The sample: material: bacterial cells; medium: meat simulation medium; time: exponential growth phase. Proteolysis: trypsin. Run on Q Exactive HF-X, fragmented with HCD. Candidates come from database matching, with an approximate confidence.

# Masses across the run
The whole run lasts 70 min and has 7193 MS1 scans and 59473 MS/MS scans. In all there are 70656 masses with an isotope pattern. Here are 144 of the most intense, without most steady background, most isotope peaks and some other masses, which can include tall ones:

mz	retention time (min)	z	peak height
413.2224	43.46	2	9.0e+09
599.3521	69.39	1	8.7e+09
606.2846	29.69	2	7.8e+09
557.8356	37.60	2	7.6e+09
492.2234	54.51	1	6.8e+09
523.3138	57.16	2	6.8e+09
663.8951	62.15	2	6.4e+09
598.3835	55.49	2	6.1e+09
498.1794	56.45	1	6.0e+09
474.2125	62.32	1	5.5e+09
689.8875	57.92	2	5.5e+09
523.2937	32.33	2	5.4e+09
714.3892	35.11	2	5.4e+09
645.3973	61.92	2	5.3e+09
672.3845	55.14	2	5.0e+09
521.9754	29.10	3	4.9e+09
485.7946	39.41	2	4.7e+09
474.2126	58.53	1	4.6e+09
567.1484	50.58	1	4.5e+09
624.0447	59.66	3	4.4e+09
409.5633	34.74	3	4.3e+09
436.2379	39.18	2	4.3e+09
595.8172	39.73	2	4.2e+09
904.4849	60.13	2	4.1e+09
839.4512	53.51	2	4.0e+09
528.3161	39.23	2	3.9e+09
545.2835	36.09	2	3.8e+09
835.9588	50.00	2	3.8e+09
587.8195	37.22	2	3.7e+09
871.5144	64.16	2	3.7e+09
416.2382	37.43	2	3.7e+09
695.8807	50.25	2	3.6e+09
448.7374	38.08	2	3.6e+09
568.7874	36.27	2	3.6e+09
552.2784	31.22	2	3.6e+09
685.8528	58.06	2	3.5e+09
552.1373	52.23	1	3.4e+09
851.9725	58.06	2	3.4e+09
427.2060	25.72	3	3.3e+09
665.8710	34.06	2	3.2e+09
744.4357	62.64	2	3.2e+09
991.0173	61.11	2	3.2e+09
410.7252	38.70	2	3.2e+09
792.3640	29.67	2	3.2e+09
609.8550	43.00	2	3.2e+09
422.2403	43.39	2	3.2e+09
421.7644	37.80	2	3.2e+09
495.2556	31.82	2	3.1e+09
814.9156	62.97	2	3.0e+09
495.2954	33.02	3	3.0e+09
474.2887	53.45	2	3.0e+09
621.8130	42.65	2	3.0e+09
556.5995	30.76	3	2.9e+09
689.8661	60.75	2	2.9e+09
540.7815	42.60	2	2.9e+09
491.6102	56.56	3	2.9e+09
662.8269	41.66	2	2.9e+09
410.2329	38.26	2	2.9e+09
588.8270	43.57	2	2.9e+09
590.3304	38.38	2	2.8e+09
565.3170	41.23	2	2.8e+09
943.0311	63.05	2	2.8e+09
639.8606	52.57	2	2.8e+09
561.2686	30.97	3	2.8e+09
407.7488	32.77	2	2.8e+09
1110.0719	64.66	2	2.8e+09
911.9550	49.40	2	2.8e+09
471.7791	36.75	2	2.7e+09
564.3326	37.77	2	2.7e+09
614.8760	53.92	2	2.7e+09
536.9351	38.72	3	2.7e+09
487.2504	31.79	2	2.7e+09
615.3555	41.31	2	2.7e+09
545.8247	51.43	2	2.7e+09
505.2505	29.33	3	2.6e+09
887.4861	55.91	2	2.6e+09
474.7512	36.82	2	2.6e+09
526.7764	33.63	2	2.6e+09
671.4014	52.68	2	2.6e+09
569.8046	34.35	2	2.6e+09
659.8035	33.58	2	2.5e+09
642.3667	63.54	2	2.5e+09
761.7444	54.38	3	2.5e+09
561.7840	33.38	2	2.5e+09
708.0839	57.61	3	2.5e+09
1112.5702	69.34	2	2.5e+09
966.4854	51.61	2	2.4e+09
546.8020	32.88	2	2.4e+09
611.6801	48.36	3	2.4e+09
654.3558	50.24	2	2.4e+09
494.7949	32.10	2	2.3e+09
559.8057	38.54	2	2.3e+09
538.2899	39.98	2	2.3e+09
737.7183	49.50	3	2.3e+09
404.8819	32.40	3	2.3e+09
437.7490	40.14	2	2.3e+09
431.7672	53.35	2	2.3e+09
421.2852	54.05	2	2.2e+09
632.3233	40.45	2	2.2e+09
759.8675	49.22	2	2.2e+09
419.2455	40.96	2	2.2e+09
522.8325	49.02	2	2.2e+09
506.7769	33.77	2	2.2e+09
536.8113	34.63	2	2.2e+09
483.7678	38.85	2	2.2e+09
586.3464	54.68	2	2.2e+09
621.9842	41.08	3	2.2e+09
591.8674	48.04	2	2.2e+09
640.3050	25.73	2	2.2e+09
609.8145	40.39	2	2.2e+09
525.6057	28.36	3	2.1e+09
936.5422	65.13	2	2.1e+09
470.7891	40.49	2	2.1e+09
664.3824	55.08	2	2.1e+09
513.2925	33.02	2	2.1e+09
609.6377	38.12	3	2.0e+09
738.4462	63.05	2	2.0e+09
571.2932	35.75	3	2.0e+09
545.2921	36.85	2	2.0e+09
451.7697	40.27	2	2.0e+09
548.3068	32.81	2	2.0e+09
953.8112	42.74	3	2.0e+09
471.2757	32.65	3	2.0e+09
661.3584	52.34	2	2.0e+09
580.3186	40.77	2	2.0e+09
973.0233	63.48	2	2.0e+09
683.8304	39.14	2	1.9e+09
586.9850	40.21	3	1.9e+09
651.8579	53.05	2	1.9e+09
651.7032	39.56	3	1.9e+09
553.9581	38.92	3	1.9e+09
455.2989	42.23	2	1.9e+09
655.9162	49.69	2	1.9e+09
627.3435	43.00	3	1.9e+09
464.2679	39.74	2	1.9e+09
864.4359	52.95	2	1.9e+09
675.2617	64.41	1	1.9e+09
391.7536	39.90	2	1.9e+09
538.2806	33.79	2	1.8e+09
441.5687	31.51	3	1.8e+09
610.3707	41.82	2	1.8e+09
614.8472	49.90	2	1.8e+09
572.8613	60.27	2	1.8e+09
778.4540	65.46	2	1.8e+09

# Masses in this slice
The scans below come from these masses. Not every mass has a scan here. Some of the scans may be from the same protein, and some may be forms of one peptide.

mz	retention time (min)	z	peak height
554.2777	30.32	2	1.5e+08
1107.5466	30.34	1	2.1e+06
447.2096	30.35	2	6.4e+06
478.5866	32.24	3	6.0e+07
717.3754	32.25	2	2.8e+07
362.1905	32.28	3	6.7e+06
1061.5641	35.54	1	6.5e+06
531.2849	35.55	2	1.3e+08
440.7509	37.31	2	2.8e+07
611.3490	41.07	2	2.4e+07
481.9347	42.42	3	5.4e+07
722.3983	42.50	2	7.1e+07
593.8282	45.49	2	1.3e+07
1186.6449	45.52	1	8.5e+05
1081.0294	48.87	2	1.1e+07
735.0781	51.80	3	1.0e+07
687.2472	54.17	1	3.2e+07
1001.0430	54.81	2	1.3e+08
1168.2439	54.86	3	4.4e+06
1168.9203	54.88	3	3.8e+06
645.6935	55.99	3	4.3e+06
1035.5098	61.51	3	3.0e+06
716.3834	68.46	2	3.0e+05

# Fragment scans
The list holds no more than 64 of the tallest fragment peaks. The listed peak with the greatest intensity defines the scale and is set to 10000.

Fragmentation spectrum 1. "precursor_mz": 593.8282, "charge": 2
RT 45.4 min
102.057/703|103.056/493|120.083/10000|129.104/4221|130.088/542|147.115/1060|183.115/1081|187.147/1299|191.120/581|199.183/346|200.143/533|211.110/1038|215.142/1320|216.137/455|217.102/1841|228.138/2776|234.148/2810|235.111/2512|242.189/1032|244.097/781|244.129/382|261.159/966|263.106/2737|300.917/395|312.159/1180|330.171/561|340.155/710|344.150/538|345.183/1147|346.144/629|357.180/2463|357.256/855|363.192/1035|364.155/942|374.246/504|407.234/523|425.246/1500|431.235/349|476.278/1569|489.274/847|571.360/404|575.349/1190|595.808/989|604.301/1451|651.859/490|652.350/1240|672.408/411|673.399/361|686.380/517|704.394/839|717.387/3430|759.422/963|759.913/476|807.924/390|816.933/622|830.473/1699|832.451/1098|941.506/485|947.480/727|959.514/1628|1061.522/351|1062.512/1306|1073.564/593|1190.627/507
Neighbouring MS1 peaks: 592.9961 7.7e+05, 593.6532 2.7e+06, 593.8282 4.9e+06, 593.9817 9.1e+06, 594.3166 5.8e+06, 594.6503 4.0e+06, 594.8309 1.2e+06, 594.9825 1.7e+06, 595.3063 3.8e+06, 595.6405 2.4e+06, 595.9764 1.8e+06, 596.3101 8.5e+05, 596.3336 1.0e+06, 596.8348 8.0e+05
Assigned peaks:
| m/z | ion |
|---|---|
| 102.057 | imm. E |
| 129.104 | y1-H2O |
| 130.088 | y1-NH3 |
| 147.115 | y1 |
| 200.143 | a2 |
| 211.110 | b2-NH3 |
| 228.138 | b2 |
| 244.129 | y2-NH3 |
| 261.159 | y2 |
| 340.155 | b3-NH3 |
| 344.150 | IDD internal |
| 357.180 | b3 |
| 374.246 | y3 |
| 489.274 | y4 |
| 604.301 | y5 |
| 717.387 | y6 |
| 830.473 | y7 |
| 941.506 | y8-H2O |
| 959.514 | y8 |
| 1073.564 | y9 |
Putative peptide: LNEIIDDLNK
ID confidence: 99%
Source protein: Probable succinyl-diaminopimelate desuccinylase (CKN69_00170, A0A7Z8G6Y6)
Probably co-isolated: FDTILKDNGAEVIESK (3+, m/z 593.65): y2 234.148, b2 263.106, y3 363.192, b3 364.155, y4 476.278, y5 575.349, y6 704.394, y8 832.451, y10 1061.522

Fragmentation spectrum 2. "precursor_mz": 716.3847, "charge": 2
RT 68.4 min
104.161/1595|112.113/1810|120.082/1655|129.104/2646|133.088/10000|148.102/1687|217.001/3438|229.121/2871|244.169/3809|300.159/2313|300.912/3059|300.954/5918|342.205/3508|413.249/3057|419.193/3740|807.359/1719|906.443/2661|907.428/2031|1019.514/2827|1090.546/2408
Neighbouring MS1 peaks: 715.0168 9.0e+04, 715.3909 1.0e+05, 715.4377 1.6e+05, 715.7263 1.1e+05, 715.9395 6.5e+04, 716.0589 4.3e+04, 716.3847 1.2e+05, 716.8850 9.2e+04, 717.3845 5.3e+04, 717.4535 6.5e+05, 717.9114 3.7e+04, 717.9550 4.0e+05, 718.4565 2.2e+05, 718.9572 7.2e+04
Assigned peaks:
| m/z | ion |
|---|---|
| 129.104 | y1-H2O |
| 229.121 | b2 |
| 244.169 | y2 |
| 300.159 | DLA internal |
| 342.205 | b3 |
| 413.249 | b4 |
| 807.359 | y6 |
| 1019.514 | y8 |
| 1090.546 | y9 |
Putative peptide: IDLAIVDWMMPK
ID confidence: 90%
Source protein: DNA-binding response regulator (CKN69_04485, A0A7Z8CZP6)

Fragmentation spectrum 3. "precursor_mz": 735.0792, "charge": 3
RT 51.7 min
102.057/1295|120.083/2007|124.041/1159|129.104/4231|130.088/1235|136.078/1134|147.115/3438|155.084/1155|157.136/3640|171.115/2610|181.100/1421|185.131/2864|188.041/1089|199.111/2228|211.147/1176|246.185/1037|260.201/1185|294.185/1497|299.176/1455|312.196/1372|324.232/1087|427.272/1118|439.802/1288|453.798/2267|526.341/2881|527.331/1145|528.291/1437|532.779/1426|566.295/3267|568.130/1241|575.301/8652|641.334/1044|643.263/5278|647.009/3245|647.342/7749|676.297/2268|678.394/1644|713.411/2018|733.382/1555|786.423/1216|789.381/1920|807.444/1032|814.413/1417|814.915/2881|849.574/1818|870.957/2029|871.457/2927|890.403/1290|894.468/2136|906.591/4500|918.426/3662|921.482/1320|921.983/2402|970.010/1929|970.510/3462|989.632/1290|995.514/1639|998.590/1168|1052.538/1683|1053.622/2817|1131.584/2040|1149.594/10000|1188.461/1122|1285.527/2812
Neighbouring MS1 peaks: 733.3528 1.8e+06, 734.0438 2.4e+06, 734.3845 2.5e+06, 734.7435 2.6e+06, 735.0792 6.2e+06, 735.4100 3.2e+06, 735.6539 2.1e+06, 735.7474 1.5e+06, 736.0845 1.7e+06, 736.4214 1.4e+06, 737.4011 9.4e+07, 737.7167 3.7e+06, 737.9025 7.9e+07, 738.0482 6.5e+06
Assigned peaks:
| m/z | ion |
|---|---|
| 102.057 | imm. E |
| 120.083 | imm. F |
| 129.104 | y1-H2O |
| 130.088 | y1-NH3 |
| 147.115 | y1 |
| 171.115 | b2 |
| 260.201 | y2 |
| 299.176 | b3 |
| 324.232 | PLL internal |
| 427.272 | b4 |
| 453.798 | b9(2+) |
| 526.341 | b5 |
| 528.291 | PLLGM(+15.99) internal |
| 566.295 | y11-H2O(2+) |
| 575.301 | y11(2+) |
| 678.394 | y6 |
| 713.411 | parent-CH4SO(3+) |
| 849.574 | b8 |
| 894.468 | y8 |
| 906.591 | b9 |
| 989.632 | b10-CH4SO |
| 995.514 | y9 |
| 1052.538 | y10 |
| 1053.622 | b10 |
| 1131.584 | y11-H2O |
| 1149.594 | y11 |
Putative peptide: IGQKVPLLGM(+15.99)PGTTDAAEFIK with an M+1 precursor
ID confidence: 99%
Source protein: Probable succinyl-diaminopimelate desuccinylase (CKN69_00170, A0A7Z8G6Y6)

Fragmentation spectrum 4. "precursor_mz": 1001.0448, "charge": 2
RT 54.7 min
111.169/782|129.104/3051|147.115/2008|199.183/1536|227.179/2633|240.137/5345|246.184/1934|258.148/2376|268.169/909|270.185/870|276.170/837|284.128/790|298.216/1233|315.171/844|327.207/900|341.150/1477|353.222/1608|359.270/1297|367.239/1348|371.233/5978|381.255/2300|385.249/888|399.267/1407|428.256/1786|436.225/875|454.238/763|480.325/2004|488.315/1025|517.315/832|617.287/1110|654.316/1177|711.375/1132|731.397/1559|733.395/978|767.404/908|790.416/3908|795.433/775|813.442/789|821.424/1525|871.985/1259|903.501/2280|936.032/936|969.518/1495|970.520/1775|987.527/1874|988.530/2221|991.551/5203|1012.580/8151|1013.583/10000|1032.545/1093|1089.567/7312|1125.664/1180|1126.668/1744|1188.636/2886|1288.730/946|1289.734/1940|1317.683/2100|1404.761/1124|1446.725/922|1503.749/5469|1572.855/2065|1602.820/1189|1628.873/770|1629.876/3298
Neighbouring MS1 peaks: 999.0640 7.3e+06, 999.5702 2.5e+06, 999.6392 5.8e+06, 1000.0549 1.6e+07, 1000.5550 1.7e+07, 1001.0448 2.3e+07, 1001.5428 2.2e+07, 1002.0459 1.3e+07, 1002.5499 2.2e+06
Assigned peaks:
| m/z | ion |
|---|---|
| 199.183 | a2 |
| 227.179 | b2 |
| 276.170 | y2 |
| 298.216 | b3 |
| 381.255 | b4-H2O |
| 385.249 | LATV internal |
| 399.267 | b4 |
| 480.325 | b5-H2O |
| 517.315 | y4 |
| 733.395 | y6 |
| 790.416 | y7 |
| 795.433 | b8-H2O |
| 813.442 | b8 |
| 903.501 | y8 |
| 1032.545 | y9 |
| 1089.567 | y10 |
| 1188.636 | y11 |
| 1317.683 | y12 |
| 1446.725 | y13 |
| 1503.749 | y14 |
| 1602.820 | y15 |
Putative peptide: LLATVGEEVGELGSEQLTR
ID confidence: 99%
Source protein: Probable succinyl-diaminopimelate desuccinylase (CKN69_00170, A0A7Z8G6Y6)
Probably co-isolated: EKIGPADYIPALNEELVK (2+, m/z 1000.06): y1 147.115, y2 246.184, b2 258.148, y3 359.270, b3 371.233, b4 428.256, y4 488.315, b7 711.375, b9 987.527, y9 1012.580, y10 1125.664, y11 1288.730, y15 1628.873

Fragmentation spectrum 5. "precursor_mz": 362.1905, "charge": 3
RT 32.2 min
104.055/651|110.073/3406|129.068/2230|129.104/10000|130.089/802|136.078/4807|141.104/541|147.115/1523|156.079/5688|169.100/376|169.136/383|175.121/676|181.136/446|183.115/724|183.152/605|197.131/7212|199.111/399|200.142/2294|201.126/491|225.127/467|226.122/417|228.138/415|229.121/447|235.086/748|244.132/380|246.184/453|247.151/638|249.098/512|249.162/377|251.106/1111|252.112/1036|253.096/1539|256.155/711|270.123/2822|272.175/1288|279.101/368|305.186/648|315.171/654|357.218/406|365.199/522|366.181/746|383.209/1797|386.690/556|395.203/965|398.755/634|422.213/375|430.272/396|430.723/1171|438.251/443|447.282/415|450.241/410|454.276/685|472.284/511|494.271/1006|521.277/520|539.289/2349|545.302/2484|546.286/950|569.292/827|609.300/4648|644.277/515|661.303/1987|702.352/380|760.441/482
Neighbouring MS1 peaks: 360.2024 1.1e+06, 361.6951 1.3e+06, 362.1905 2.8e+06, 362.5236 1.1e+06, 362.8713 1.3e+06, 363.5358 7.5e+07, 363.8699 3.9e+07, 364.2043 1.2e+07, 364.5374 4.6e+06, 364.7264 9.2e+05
Assigned peaks:
| m/z | ion |
|---|---|
| 110.073 | imm. H |
| 136.078 | imm. Y |
| 156.079 | y1 |
| 197.131 | a2 |
| 200.142 | AK internal |
| 225.127 | b2 |
| 228.138 | LN internal |
| 244.132 | KD internal |
| 251.106 | DY-CO internal |
| 252.112 | y2-H2O |
| 253.096 | y2-NH3 |
| 270.123 | y2 |
| 279.101 | DY internal |
| 315.171 | AKD internal |
| 365.199 | y3-H2O |
| 366.181 | y3-NH3 |
| 383.209 | y3 |
| 386.690 | y6-NH3(2+) |
| 395.203 | y6(2+) |
| 422.213 | y7-NH3(2+) |
| 430.723 | y7(2+) |
| 521.277 | b5-H2O |
| 539.289 | b5 |
| 644.277 | y5-NH3 |
| 661.303 | y5 |
| 702.352 | b6 |
Putative peptide: (-18.01)-EIAKDYLNH
ID confidence: 75%
Source protein: Probable succinyl-diaminopimelate desuccinylase (CKN69_00170, A0A7Z8G6Y6), if the peptide is right

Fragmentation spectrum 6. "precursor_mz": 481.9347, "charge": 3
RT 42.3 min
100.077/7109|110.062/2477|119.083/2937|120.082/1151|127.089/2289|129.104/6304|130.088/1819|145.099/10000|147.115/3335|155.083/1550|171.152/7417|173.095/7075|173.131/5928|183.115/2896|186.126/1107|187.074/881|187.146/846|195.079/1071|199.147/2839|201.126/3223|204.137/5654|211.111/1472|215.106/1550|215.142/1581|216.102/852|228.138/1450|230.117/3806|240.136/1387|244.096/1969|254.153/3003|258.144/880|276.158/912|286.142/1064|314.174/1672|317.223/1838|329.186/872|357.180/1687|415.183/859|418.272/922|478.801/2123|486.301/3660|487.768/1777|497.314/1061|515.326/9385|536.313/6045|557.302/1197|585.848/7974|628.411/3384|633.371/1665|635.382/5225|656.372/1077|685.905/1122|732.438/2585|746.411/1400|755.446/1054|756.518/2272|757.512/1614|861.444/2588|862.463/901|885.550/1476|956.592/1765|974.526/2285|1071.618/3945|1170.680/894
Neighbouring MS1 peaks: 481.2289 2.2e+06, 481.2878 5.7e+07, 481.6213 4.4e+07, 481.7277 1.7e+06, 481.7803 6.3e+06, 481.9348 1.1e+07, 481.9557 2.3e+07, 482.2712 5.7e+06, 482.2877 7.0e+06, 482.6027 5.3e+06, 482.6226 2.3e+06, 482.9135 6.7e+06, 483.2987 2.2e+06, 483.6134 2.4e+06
Compared with scan 1, this peptide measures about 257.14 Da heavier. Recurring here: scan 1's b2, b3 and y1. Moved by the same mass: that scan's y4 to 746.411 (y6 here), y5 to 861.444 (y7 here), y6 to 974.526 (y8 here).
Assigned peaks:
| m/z | ion |
|---|---|
| 129.104 | y1-H2O |
| 130.088 | y1-NH3 |
| 147.115 | y1 |
| 211.111 | b2-NH3 |
| 228.138 | b2 |
| 258.144 | y2-H2O |
| 276.158 | y2 |
| 329.186 | a3 |
| 357.180 | b3 |
| 487.768 | y8(2+) |
| 746.411 | y6 |
| 861.444 | y7 |
| 974.526 | y8 |
Putative peptide: LNEIIDDLNKEK
ID confidence: 90%
Source protein: Probable succinyl-diaminopimelate desuccinylase (CKN69_00170, A0A7Z8G6Y6)
Probably co-isolated: ATVVDAEKLPTLGK (3+, m/z 481.29): b2 173.095, y2 204.137, y3 317.223, y4 418.272, y5 515.326, b6 557.302, y6 628.411, y8 885.550, y9 956.592, y10 1071.618, y11 1170.680

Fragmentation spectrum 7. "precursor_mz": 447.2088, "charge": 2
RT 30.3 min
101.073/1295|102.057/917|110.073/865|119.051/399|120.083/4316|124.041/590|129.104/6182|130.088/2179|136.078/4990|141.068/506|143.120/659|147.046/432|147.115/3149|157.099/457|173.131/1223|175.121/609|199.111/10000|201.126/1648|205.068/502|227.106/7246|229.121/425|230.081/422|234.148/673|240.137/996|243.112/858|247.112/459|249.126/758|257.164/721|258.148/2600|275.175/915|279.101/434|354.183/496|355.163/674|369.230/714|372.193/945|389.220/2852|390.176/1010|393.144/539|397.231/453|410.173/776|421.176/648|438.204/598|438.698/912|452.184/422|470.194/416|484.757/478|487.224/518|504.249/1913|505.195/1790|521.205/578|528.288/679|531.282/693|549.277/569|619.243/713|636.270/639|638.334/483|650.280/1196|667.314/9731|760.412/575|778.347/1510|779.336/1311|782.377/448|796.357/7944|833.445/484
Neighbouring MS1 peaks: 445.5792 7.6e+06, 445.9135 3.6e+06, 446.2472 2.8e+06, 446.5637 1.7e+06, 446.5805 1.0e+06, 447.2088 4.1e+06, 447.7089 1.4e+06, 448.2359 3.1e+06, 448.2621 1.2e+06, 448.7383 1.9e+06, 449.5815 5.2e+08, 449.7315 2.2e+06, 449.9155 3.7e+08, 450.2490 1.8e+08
Assigned peaks:
| m/z | ion |
|---|---|
| 101.073 | imm. Q |
| 102.057 | imm. E |
| 129.104 | y1-H2O |
| 130.088 | y1-NH3 |
| 136.078 | imm. Y |
| 147.115 | y1 |
| 199.111 | a2 |
| 227.106 | b2 |
| 230.081 | DN internal |
| 243.112 | NQ internal |
| 257.164 | y2-H2O |
| 258.148 | y2-NH3 |
| 275.175 | y2 |
| 279.101 | YD internal |
| 372.193 | y3-NH3 |
| 389.220 | y3 |
| 390.176 | b3 |
| 393.144 | YDN internal |
| 438.204 | parent-H2O(2+) |
| 438.698 | parent-NH3(2+) |
| 487.224 | y4-NH3 |
| 504.249 | y4 |
| 505.195 | b4 |
| 521.205 | YDNQ internal |
| 619.243 | b5 |
| 667.314 | y5 |
| 778.347 | y6-H2O |
| 779.336 | y6-NH3 |
| 796.357 | y6 |
Putative peptide: PEYDNQK
ID confidence: 99%
Source protein: Probable succinyl-diaminopimelate desuccinylase (CKN69_00170, A0A7Z8G6Y6)

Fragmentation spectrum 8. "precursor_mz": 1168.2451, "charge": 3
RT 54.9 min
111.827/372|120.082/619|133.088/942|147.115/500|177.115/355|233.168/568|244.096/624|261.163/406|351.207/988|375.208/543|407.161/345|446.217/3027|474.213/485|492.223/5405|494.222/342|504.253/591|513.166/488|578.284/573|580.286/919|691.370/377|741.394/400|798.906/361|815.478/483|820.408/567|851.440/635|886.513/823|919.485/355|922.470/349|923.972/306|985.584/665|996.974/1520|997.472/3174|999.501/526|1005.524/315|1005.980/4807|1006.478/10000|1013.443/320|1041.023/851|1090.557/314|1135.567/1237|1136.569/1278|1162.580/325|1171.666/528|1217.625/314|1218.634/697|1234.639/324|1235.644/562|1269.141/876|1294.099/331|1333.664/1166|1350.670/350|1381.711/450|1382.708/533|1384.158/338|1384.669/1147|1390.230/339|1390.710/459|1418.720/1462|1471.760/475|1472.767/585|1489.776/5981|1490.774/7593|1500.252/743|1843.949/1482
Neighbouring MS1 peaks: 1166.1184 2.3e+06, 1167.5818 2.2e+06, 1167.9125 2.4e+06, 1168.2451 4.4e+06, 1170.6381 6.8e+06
Assigned peaks:
| m/z | ion |
|---|---|
| 120.082 | imm. F |
| 147.115 | y1 |
| 233.168 | a2 |
| 261.163 | b2 |
| 375.208 | b3 |
| 504.253 | b4 |
| 578.284 | y6 |
| 691.370 | y7 |
| 820.408 | y8 |
| 919.485 | y9 |
| 923.972 | y17(2+) |
| 1041.023 | y19(2+) |
| 1090.557 | y20(2+) |
| 1162.580 | parent-NH3(3+) |
| 1269.141 | y23(2+) |
| 1333.664 | y24(2+) |
| 1418.720 | y26(2+) |
| 1500.252 | y27(2+) |
Putative peptide: LFNEYGIETQQVAYDTNRDNLVVEIGTEGSK
ID confidence: 90%
Source protein: Probable succinyl-diaminopimelate desuccinylase (CKN69_00170, A0A7Z8G6Y6)

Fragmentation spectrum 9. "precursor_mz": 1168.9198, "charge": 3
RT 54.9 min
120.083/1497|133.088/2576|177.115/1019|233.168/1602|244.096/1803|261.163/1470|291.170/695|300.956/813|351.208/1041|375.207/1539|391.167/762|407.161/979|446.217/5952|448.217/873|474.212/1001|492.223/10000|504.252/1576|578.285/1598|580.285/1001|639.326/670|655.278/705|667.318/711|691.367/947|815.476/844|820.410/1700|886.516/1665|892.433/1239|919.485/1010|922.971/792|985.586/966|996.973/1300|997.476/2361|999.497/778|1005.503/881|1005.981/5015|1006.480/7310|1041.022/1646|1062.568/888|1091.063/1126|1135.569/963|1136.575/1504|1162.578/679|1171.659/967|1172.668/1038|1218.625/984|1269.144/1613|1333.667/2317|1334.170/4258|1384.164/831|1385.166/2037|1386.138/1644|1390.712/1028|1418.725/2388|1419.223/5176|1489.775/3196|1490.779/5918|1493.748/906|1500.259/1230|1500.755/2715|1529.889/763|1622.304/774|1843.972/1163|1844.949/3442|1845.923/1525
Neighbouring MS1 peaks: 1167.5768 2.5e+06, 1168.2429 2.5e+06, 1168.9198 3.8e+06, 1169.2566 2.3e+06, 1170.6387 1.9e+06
Assigned peaks:
| m/z | ion |
|---|---|
| 120.083 | imm. F |
| 233.168 | a2 |
| 261.163 | b2 |
| 291.170 | y3 |
| 375.207 | b3 |
| 391.167 | FNE internal |
| 407.161 | NEY internal |
| 504.252 | b4 |
| 578.285 | y6 |
| 639.326 | a5 |
| 667.318 | b5 |
| 691.367 | y7 |
| 820.410 | y8 |
| 919.485 | y9 |
| 1005.503 | y18(2+) |
| 1041.022 | y19(2+) |
| 1162.578 | parent-NH3(3+) |
| 1218.625 | y22(2+) |
| 1269.144 | y23(2+) |
| 1333.667 | y24(2+) |
| 1334.170 | y24(2+) iso1 |
| 1418.725 | y26(2+) |
| 1419.223 | y26(2+) iso1 |
| 1493.748 | b13 |
| 1500.259 | y27(2+) |
| 1500.755 | y27(2+) iso1 |
Putative peptide: LFNEYGIETQQVAYDTNRDNLVVEIGTEGSK with an M+2 precursor
ID confidence: 90%
Source protein: Probable succinyl-diaminopimelate desuccinylase (CKN69_00170, A0A7Z8G6Y6)

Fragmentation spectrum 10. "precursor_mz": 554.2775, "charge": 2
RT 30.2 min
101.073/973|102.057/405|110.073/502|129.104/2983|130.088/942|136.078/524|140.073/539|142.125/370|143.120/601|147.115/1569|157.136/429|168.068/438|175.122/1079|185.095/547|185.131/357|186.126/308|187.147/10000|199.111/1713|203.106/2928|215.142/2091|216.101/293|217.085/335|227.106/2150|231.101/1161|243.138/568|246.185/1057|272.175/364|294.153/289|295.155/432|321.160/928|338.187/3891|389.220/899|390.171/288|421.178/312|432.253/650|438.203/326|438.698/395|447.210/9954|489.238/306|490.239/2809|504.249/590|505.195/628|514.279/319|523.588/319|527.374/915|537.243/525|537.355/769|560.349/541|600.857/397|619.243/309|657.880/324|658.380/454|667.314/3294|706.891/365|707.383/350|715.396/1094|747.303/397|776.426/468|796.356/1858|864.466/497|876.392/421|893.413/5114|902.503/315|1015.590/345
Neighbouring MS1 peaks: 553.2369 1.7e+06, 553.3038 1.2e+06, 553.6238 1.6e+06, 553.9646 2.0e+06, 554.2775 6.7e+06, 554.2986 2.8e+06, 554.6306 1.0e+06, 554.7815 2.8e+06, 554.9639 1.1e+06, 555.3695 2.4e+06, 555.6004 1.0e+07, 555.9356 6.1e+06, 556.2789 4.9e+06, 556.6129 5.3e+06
Against scan 7, this peptide measures about 214.14 Da heavier. The two peak together, so the shorter may have broken off the longer in the ion source. The peaks in common include scan 7's y1, y3, y4, y5 and y6.
Assigned peaks:
| m/z | ion |
|---|---|
| 101.073 | imm. Q |
| 102.057 | imm. E |
| 129.104 | y1-H2O |
| 130.088 | y1-NH3 |
| 136.078 | imm. Y |
| 147.115 | y1 |
| 187.147 | a2 |
| 199.111 | PE-CO internal |
| 215.142 | b2 |
| 227.106 | PE internal |
| 389.220 | y3 |
| 390.171 | y6-NH3(2+) |
| 438.203 | y7-H2O(2+) |
| 438.698 | y7-NH3(2+) |
| 447.210 | y7(2+) |
| 504.249 | y4 |
| 619.243 | PEYDN internal |
| 667.314 | y5 |
| 747.303 | PEYDNQ internal |
| 796.356 | y6 |
| 876.392 | y7-NH3 |
| 893.413 | y7 |
Putative peptide: TIPEYDNQK
ID confidence: 99%
Source protein: Probable succinyl-diaminopimelate desuccinylase (CKN69_00170, A0A7Z8G6Y6)
Probably co-isolated: TEDNGKLDQVKGEVK (3+, m/z 553.97): b2 231.101, y2 246.185, y4 432.253, y5 560.349, y8 902.503, y9 1015.590

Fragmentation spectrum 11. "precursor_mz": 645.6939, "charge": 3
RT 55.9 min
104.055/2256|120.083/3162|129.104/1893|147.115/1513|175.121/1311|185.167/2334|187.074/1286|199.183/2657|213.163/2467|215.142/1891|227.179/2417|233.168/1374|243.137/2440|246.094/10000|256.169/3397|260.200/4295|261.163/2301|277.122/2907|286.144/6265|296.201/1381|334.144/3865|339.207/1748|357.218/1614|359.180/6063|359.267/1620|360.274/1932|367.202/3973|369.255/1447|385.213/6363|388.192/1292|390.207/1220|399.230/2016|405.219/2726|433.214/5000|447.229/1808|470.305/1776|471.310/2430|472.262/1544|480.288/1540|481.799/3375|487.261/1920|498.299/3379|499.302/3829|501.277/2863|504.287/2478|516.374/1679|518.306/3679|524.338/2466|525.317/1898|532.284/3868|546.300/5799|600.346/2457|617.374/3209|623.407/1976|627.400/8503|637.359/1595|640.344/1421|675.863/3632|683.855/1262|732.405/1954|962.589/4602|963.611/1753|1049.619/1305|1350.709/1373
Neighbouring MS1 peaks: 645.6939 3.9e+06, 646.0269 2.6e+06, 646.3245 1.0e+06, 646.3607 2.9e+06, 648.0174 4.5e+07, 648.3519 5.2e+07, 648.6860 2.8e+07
Assigned peaks:
| m/z | ion |
|---|---|
| 104.055 | imm. M |
| 175.121 | y1 |
| 246.094 | b2 |
| 359.180 | b3 |
| 472.262 | b4 |
| 481.799 | y8(2+) |
| 524.338 | y4 |
| 525.317 | y9(2+) |
| 623.407 | y5 |
| 640.344 | y11(2+) |
| 675.863 | y12(2+) |
| 732.405 | y13(2+) |
| 962.589 | y8 |
| 1049.619 | y9 |
| 1350.709 | y12 |
Putative peptide: MNILIADDSPEIVHIVR
ID confidence: 99%
Source protein: DNA-binding response regulator (CKN69_04485, A0A7Z8CZP6)

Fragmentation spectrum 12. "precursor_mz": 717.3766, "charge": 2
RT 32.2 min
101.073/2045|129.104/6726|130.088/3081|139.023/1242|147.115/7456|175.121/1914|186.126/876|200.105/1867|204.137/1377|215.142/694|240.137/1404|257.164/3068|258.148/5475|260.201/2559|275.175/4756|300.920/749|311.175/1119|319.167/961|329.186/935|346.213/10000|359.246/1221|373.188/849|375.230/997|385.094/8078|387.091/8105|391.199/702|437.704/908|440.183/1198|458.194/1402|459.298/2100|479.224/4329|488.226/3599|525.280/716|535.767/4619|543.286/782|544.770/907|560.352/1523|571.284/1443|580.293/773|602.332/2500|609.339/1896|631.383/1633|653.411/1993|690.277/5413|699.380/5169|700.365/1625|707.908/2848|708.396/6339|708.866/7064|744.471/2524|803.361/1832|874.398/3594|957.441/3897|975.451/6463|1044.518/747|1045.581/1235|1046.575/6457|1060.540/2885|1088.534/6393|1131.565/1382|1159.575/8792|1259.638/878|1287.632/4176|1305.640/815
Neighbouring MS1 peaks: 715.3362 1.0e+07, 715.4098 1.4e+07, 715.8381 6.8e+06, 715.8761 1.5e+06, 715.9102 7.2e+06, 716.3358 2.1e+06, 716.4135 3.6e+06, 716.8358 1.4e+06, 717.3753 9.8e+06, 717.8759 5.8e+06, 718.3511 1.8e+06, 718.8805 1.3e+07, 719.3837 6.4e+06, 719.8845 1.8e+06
Assigned peaks:
| m/z | ion |
|---|---|
| 101.073 | imm. Q |
| 129.104 | y1-H2O |
| 130.088 | y1-NH3 |
| 147.115 | y1 |
| 200.105 | AQ internal |
| 215.142 | TI internal |
| 257.164 | y2-H2O |
| 258.148 | y2-NH3 |
| 275.175 | y2 |
| 329.186 | y3-NH3 |
| 346.213 | y3 |
| 373.188 | b3 |
| 437.704 | b8(2+) |
| 459.298 | y4 |
| 479.224 | b9-H2O(2+) |
| 488.226 | b9(2+) |
| 535.767 | b10-H2O(2+) |
| 544.770 | b10(2+) |
| 560.352 | y5 |
| 571.284 | b11-H2O(2+) |
| 580.293 | b11(2+) |
| 609.339 | y11(2+) |
| 631.383 | y6 |
| 690.277 | b6 |
| 708.866 | parent-NH3(2+) |
| 744.471 | y7 |
| 803.361 | b7 |
| 874.398 | b8 |
| 957.441 | b9-H2O |
| 975.451 | b9 |
| 1060.540 | a10 |
| 1088.534 | b10 |
| 1159.575 | b11 |
| 1259.638 | a12 |
| 1287.632 | b12 |
Putative peptide: SERDSDIATIAQK
ID confidence: 99%
Source protein: Probable succinyl-diaminopimelate desuccinylase (CKN69_00170, A0A7Z8G6Y6)

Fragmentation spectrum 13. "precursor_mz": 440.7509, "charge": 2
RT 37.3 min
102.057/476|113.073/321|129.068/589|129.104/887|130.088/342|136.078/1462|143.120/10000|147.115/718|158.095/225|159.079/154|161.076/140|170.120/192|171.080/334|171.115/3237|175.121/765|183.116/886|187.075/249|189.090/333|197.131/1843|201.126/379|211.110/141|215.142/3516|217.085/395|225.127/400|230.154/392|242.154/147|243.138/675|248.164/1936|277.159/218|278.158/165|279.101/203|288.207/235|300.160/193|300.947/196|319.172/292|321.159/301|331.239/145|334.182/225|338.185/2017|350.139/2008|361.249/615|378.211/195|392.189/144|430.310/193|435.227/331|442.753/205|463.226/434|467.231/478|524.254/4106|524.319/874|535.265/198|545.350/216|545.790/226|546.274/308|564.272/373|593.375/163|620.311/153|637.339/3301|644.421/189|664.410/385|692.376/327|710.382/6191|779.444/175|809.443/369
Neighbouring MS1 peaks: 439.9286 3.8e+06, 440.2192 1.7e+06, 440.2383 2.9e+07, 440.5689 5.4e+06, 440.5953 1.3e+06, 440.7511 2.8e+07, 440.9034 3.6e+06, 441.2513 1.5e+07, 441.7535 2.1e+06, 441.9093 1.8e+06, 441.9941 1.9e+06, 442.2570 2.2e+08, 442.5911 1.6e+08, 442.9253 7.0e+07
Assigned peaks:
| m/z | ion |
|---|---|
| 129.104 | y1-H2O |
| 130.088 | y1-NH3 |
| 136.078 | imm. Y |
| 143.120 | a2 |
| 147.115 | y1 |
| 159.079 | AD-CO internal |
| 171.115 | b2 |
| 187.075 | AD internal |
| 197.131 | LT-H2O internal |
| 215.142 | LT internal |
| 230.154 | y2-H2O |
| 242.154 | b3 |
| 248.164 | y2 |
| 277.159 | YL internal |
| 279.101 | DY internal |
| 350.139 | ADY internal |
| 361.249 | y3 |
| 392.189 | DYL internal |
| 463.226 | ADYL internal |
| 524.319 | y4 |
| 692.376 | y6-H2O |
| 710.382 | y6 |
Putative peptide: AVADYLTK
ID confidence: 90%
Source protein: Probable succinyl-diaminopimelate desuccinylase (CKN69_00170, A0A7Z8G6Y6)

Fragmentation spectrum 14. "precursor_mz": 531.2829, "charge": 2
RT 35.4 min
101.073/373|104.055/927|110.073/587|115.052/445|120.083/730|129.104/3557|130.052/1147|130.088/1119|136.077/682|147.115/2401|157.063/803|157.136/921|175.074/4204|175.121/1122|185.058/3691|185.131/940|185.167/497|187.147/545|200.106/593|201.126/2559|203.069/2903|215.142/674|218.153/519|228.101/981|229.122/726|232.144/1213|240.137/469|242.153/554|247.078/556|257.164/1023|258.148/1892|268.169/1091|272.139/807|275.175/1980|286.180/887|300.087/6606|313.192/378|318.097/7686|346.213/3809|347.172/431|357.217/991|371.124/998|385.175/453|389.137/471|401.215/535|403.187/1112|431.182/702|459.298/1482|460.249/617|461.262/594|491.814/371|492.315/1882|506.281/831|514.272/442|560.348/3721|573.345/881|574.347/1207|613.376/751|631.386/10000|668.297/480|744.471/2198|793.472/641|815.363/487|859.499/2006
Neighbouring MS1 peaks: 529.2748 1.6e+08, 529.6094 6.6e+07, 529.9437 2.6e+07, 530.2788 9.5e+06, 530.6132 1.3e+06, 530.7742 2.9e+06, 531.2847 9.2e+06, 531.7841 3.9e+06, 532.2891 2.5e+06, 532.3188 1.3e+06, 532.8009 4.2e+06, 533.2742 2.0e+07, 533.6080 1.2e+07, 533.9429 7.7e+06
Against scan 12, this peptide measures about 372.19 Da lighter. Recurring here: that scan's y1, y2, y3, y4, y5, y6 and y7. Shifted by that mass: that scan's b6 to 318.097 (b3 here), b7 to 431.182 (b4 here).
Assigned peaks:
| m/z | ion |
|---|---|
| 101.073 | imm. Q |
| 129.104 | y1-H2O |
| 130.088 | y1-NH3 |
| 147.115 | y1 |
| 157.136 | IA-CO internal |
| 175.074 | a2 |
| 185.058 | b2-H2O |
| 185.131 | IA internal |
| 187.147 | TI-CO internal |
| 200.106 | AQ internal |
| 201.126 | DI-CO internal |
| 203.069 | b2 |
| 215.142 | TI internal |
| 229.122 | DI internal |
| 257.164 | y2-H2O |
| 258.148 | y2-NH3 |
| 268.169 | IAT-H2O internal |
| 275.175 | y2 |
| 286.180 | IAT internal |
| 300.087 | b3-H2O |
| 313.192 | IAQ internal |
| 318.097 | b3 |
| 346.213 | y3 |
| 357.217 | ATIA internal |
| 403.187 | a4 |
| 431.182 | b4 |
| 459.298 | y4 |
| 560.348 | y5 |
| 613.376 | y6-H2O |
| 631.386 | y6 |
| 744.471 | y7 |
| 859.499 | y8 |
Putative peptide: DSDIATIAQK
ID confidence: 99%
Source protein: Probable succinyl-diaminopimelate desuccinylase (CKN69_00170, A0A7Z8G6Y6)

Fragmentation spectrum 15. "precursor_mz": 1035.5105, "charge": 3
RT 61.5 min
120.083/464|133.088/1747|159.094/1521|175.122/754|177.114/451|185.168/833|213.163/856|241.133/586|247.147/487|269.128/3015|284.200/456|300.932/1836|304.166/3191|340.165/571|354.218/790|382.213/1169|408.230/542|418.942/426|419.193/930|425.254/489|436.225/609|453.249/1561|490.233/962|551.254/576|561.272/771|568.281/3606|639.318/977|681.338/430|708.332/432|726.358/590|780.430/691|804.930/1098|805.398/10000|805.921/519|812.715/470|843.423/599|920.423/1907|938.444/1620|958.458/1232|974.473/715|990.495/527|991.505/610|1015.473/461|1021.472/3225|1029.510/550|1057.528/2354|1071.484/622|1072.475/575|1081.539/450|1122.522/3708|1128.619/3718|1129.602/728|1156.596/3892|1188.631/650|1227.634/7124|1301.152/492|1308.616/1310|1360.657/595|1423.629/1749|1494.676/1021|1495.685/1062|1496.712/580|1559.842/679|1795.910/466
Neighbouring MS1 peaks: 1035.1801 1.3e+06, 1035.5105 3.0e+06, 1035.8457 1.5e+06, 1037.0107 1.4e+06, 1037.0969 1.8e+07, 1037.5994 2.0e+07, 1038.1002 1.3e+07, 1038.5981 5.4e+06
Assigned peaks:
| m/z | ion |
|---|---|
| 120.083 | imm. F |
| 159.094 | imm. W |
| 175.122 | y1 |
| 185.168 | a2 |
| 213.163 | b2 |
| 269.128 | PGN internal |
| 284.200 | b3 |
| 304.166 | y2 |
| 340.165 | APGN internal |
| 382.213 | PGNL internal |
| 419.193 | y3 |
| 453.249 | PGNLA internal |
| 490.233 | y4 |
| 561.272 | y5 |
| 568.281 | PGNLAD internal |
| 804.930 | b16(2+) |
| 805.398 | y7 |
| 843.423 | b8 |
| 920.423 | y8 |
| 938.444 | y17(2+) |
| 958.458 | b9 |
| 1021.472 | y9 |
| 1057.528 | b10 |
| 1122.522 | y10 |
| 1156.596 | b11 |
| 1227.634 | b12 |
| 1308.616 | y11 |
| 1423.629 | y12 |
| 1494.676 | y13 |
| 1495.685 | y13 iso1 |
Putative peptide: VLAFSGHMDVVAPGNLADWTTDPFAADER with an M+2 precursor
ID confidence: 99%
Source protein: Probable succinyl-diaminopimelate desuccinylase (CKN69_00170, A0A7Z8G6Y6)

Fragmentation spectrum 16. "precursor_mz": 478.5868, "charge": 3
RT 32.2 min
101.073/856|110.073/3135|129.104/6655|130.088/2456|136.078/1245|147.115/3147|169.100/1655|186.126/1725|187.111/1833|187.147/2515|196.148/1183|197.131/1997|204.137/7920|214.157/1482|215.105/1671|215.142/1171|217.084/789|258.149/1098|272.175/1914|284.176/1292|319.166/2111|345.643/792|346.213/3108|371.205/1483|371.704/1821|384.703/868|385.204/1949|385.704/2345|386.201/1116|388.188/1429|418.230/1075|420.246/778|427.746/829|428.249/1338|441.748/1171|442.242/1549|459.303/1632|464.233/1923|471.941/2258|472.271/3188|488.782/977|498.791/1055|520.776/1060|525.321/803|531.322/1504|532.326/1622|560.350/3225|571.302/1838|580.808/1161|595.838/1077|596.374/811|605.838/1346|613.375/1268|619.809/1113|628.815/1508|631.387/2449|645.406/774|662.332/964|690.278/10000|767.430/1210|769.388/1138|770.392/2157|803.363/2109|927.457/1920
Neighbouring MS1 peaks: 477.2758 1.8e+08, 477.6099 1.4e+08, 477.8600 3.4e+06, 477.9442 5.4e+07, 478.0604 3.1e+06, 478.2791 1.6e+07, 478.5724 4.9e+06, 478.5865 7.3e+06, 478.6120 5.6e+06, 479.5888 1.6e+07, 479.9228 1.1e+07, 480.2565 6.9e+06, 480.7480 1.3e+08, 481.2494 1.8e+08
The same neutral mass as scan 12, in a different charge state and at about the same time. Recurring here: that scan's b6, b7, y1, y3, y4, y5 and y6.
Assigned peaks:
| m/z | ion |
|---|---|
| 101.073 | imm. Q |
| 129.104 | y1-H2O |
| 130.088 | y1-NH3 |
| 147.115 | y1 |
| 217.084 | b2 |
| 258.149 | y2-NH3 |
| 345.643 | b6(2+) |
| 346.213 | y3 |
| 459.303 | y4 |
| 560.350 | y5 |
| 613.375 | y6-H2O |
| 631.387 | y6 |
| 690.278 | b6 |
| 803.363 | b7 |
Putative peptide: SERDSDIATIAQK
ID confidence: 99%
Source protein: Probable succinyl-diaminopimelate desuccinylase (CKN69_00170, A0A7Z8G6Y6)

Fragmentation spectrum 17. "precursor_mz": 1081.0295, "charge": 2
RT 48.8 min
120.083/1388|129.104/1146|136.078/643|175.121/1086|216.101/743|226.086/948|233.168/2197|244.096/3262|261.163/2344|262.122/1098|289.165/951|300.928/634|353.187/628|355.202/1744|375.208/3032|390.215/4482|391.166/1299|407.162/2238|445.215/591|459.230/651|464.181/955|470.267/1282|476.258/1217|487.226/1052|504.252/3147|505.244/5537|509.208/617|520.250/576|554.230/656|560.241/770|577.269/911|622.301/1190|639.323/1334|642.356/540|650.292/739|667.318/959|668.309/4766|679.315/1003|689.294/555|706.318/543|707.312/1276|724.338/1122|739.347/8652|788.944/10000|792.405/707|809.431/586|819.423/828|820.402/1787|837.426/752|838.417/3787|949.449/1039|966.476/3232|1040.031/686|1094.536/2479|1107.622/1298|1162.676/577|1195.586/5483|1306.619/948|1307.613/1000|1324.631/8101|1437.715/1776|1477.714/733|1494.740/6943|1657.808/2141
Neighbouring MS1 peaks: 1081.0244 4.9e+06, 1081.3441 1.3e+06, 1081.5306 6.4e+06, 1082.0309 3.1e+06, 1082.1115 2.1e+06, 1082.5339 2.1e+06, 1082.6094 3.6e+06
Against scan 8, this peptide measures about 1341.67 Da lighter. The peaks in common include that scan's b2, b3 and b4.
Assigned peaks:
| m/z | ion |
|---|---|
| 120.083 | imm. F |
| 136.078 | imm. Y |
| 175.121 | y1 |
| 216.101 | TN internal |
| 226.086 | NE-H2O internal |
| 233.168 | a2 |
| 244.096 | NE internal |
| 261.163 | b2 |
| 262.122 | FN internal |
| 289.165 | y2 |
| 375.208 | b3 |
| 390.215 | y3 |
| 391.166 | FNE internal |
| 407.162 | NEY internal |
| 464.181 | NEYG internal |
| 476.258 | a4 |
| 487.226 | b4-NH3 |
| 504.252 | b4 |
| 505.244 | y4 |
| 554.230 | FNEY internal |
| 639.323 | a5 |
| 650.292 | b5-NH3 |
| 667.318 | b5 |
| 668.309 | y5 |
| 707.312 | b6-NH3 |
| 724.338 | b6 |
| 739.347 | y6 |
| 809.431 | a7 |
| 820.402 | b7-NH3 |
| 837.426 | b7 |
| 838.417 | y7 |
| 949.449 | b8-NH3 |
| 966.476 | y8 |
| 1094.536 | y9 |
| 1195.586 | b10 |
| 1306.619 | b11-NH3 |
| 1307.613 | y11-NH3 |
| 1324.631 | y11 |
| 1437.715 | y12 |
| 1477.714 | y13-NH3 |
| 1494.740 | y13 |
| 1657.808 | y14 |
Putative peptide: LFNEYGIETQQVAYDTNR
ID confidence: 99%
Source protein: Probable succinyl-diaminopimelate desuccinylase (CKN69_00170, A0A7Z8G6Y6)

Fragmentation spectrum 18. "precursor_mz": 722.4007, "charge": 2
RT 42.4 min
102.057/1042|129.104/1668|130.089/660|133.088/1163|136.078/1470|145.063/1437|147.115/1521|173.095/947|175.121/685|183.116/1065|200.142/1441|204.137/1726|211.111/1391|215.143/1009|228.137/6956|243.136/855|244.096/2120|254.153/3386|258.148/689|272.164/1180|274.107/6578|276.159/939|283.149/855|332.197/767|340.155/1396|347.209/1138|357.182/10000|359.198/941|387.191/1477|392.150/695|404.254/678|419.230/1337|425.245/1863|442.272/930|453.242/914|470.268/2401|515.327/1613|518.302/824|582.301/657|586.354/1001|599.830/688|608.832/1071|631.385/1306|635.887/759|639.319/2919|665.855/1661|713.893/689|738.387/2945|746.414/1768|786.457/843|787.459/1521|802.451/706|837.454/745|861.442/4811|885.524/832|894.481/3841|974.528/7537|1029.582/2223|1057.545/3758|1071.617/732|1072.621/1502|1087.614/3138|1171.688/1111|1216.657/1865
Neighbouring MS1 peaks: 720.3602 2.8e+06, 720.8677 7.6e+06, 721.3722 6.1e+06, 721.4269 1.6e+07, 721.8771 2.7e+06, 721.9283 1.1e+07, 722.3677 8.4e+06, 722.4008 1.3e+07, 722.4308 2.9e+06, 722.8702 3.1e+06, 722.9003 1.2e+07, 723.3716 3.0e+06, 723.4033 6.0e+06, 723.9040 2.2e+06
The same neutral mass as scan 6, at another charge and at about the same time. Recurring here: scan 6's b2, b3, y1, y2, y6, y7 and y8.
Assigned peaks:
| m/z | ion |
|---|---|
| 102.057 | imm. E |
| 129.104 | y1-H2O |
| 130.089 | y1-NH3 |
| 147.115 | y1 |
| 200.142 | a2 |
| 211.111 | b2-NH3 |
| 215.143 | EI-CO internal |
| 228.137 | b2 |
| 243.136 | EI internal |
| 244.096 | NE internal |
| 258.148 | y2-H2O |
| 276.159 | y2 |
| 340.155 | b3-NH3 |
| 357.182 | b3 |
| 404.254 | y3 |
| 442.272 | a4 |
| 453.242 | b4-NH3 |
| 470.268 | b4 |
| 518.302 | y4 |
| 599.830 | y10-H2O(2+) |
| 608.832 | y10(2+) |
| 631.385 | y5 |
| 665.855 | y11(2+) |
| 746.414 | y6 |
| 861.442 | y7 |
| 974.528 | y8 |
| 1087.614 | y9 |
| 1216.657 | y10 |
Putative peptide: LNEIIDDLNKEK
ID confidence: 99%
Source protein: Probable succinyl-diaminopimelate desuccinylase (CKN69_00170, A0A7Z8G6Y6)

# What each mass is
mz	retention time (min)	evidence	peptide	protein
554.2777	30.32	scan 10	TIPEYDNQK	Probable succinyl-diaminopimelate desuccinylase (A0A7Z8G6Y6)
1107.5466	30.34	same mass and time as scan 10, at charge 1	TIPEYDNQK	Probable succinyl-diaminopimelate desuccinylase (A0A7Z8G6Y6)
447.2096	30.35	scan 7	PEYDNQK	Probable succinyl-diaminopimelate desuccinylase (A0A7Z8G6Y6)
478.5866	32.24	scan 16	SERDSDIATIAQK	Probable succinyl-diaminopimelate desuccinylase (A0A7Z8G6Y6)
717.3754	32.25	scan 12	SERDSDIATIAQK	Probable succinyl-diaminopimelate desuccinylase (A0A7Z8G6Y6)
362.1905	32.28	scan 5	(-18.01)-EIAKDYLNH (uncertain)	Probable succinyl-diaminopimelate desuccinylase (A0A7Z8G6Y6), if the peptide is right
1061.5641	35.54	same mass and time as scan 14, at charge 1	DSDIATIAQK	Probable succinyl-diaminopimelate desuccinylase (A0A7Z8G6Y6)
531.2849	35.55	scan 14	DSDIATIAQK	Probable succinyl-diaminopimelate desuccinylase (A0A7Z8G6Y6)
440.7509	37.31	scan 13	AVADYLTK	Probable succinyl-diaminopimelate desuccinylase (A0A7Z8G6Y6)
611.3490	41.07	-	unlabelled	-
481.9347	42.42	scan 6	LNEIIDDLNKEK	Probable succinyl-diaminopimelate desuccinylase (A0A7Z8G6Y6)
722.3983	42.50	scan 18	LNEIIDDLNKEK	Probable succinyl-diaminopimelate desuccinylase (A0A7Z8G6Y6)
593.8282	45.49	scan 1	LNEIIDDLNK	Probable succinyl-diaminopimelate desuccinylase (A0A7Z8G6Y6)
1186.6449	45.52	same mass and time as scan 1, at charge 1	LNEIIDDLNK	Probable succinyl-diaminopimelate desuccinylase (A0A7Z8G6Y6)
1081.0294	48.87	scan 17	LFNEYGIETQQVAYDTNR	Probable succinyl-diaminopimelate desuccinylase (A0A7Z8G6Y6)
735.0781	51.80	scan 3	IGQKVPLLGM(+15.99)PGTTDAAEFIK with an M+1 precursor	Probable succinyl-diaminopimelate desuccinylase (A0A7Z8G6Y6)
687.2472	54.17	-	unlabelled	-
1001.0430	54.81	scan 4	LLATVGEEVGELGSEQLTR	Probable succinyl-diaminopimelate desuccinylase (A0A7Z8G6Y6)
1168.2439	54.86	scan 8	LFNEYGIETQQVAYDTNRDNLVVEIGTEGSK	Probable succinyl-diaminopimelate desuccinylase (A0A7Z8G6Y6)
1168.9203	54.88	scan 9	LFNEYGIETQQVAYDTNRDNLVVEIGTEGSK with an M+2 precursor	Probable succinyl-diaminopimelate desuccinylase (A0A7Z8G6Y6)
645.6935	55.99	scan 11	MNILIADDSPEIVHIVR	DNA-binding response regulator (A0A7Z8CZP6)
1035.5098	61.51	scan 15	VLAFSGHMDVVAPGNLADWTTDPFAADER with an M+2 precursor	Probable succinyl-diaminopimelate desuccinylase (A0A7Z8G6Y6)
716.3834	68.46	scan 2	IDLAIVDWMMPK	DNA-binding response regulator (A0A7Z8CZP6)

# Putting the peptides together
- Scans 1, 3, 4, 6, 7, 8, 9, 10, 12, 13, 14, 15, 16, 17 and 18: 12 peptides of Probable succinyl-diaminopimelate desuccinylase (CKN69_00170, A0A7Z8G6Y6). These scans cover residues 25-92, 131-149, 255-263, 268-279, 296-308 and 314-334 of its 380 residues. Scan 5 may belong here too.
- Scans 2 and 11: 2 peptides of DNA-binding response regulator (CKN69_04485, A0A7Z8CZP6). These scans cover residues 1-17 and 45-56 of its 214 residues.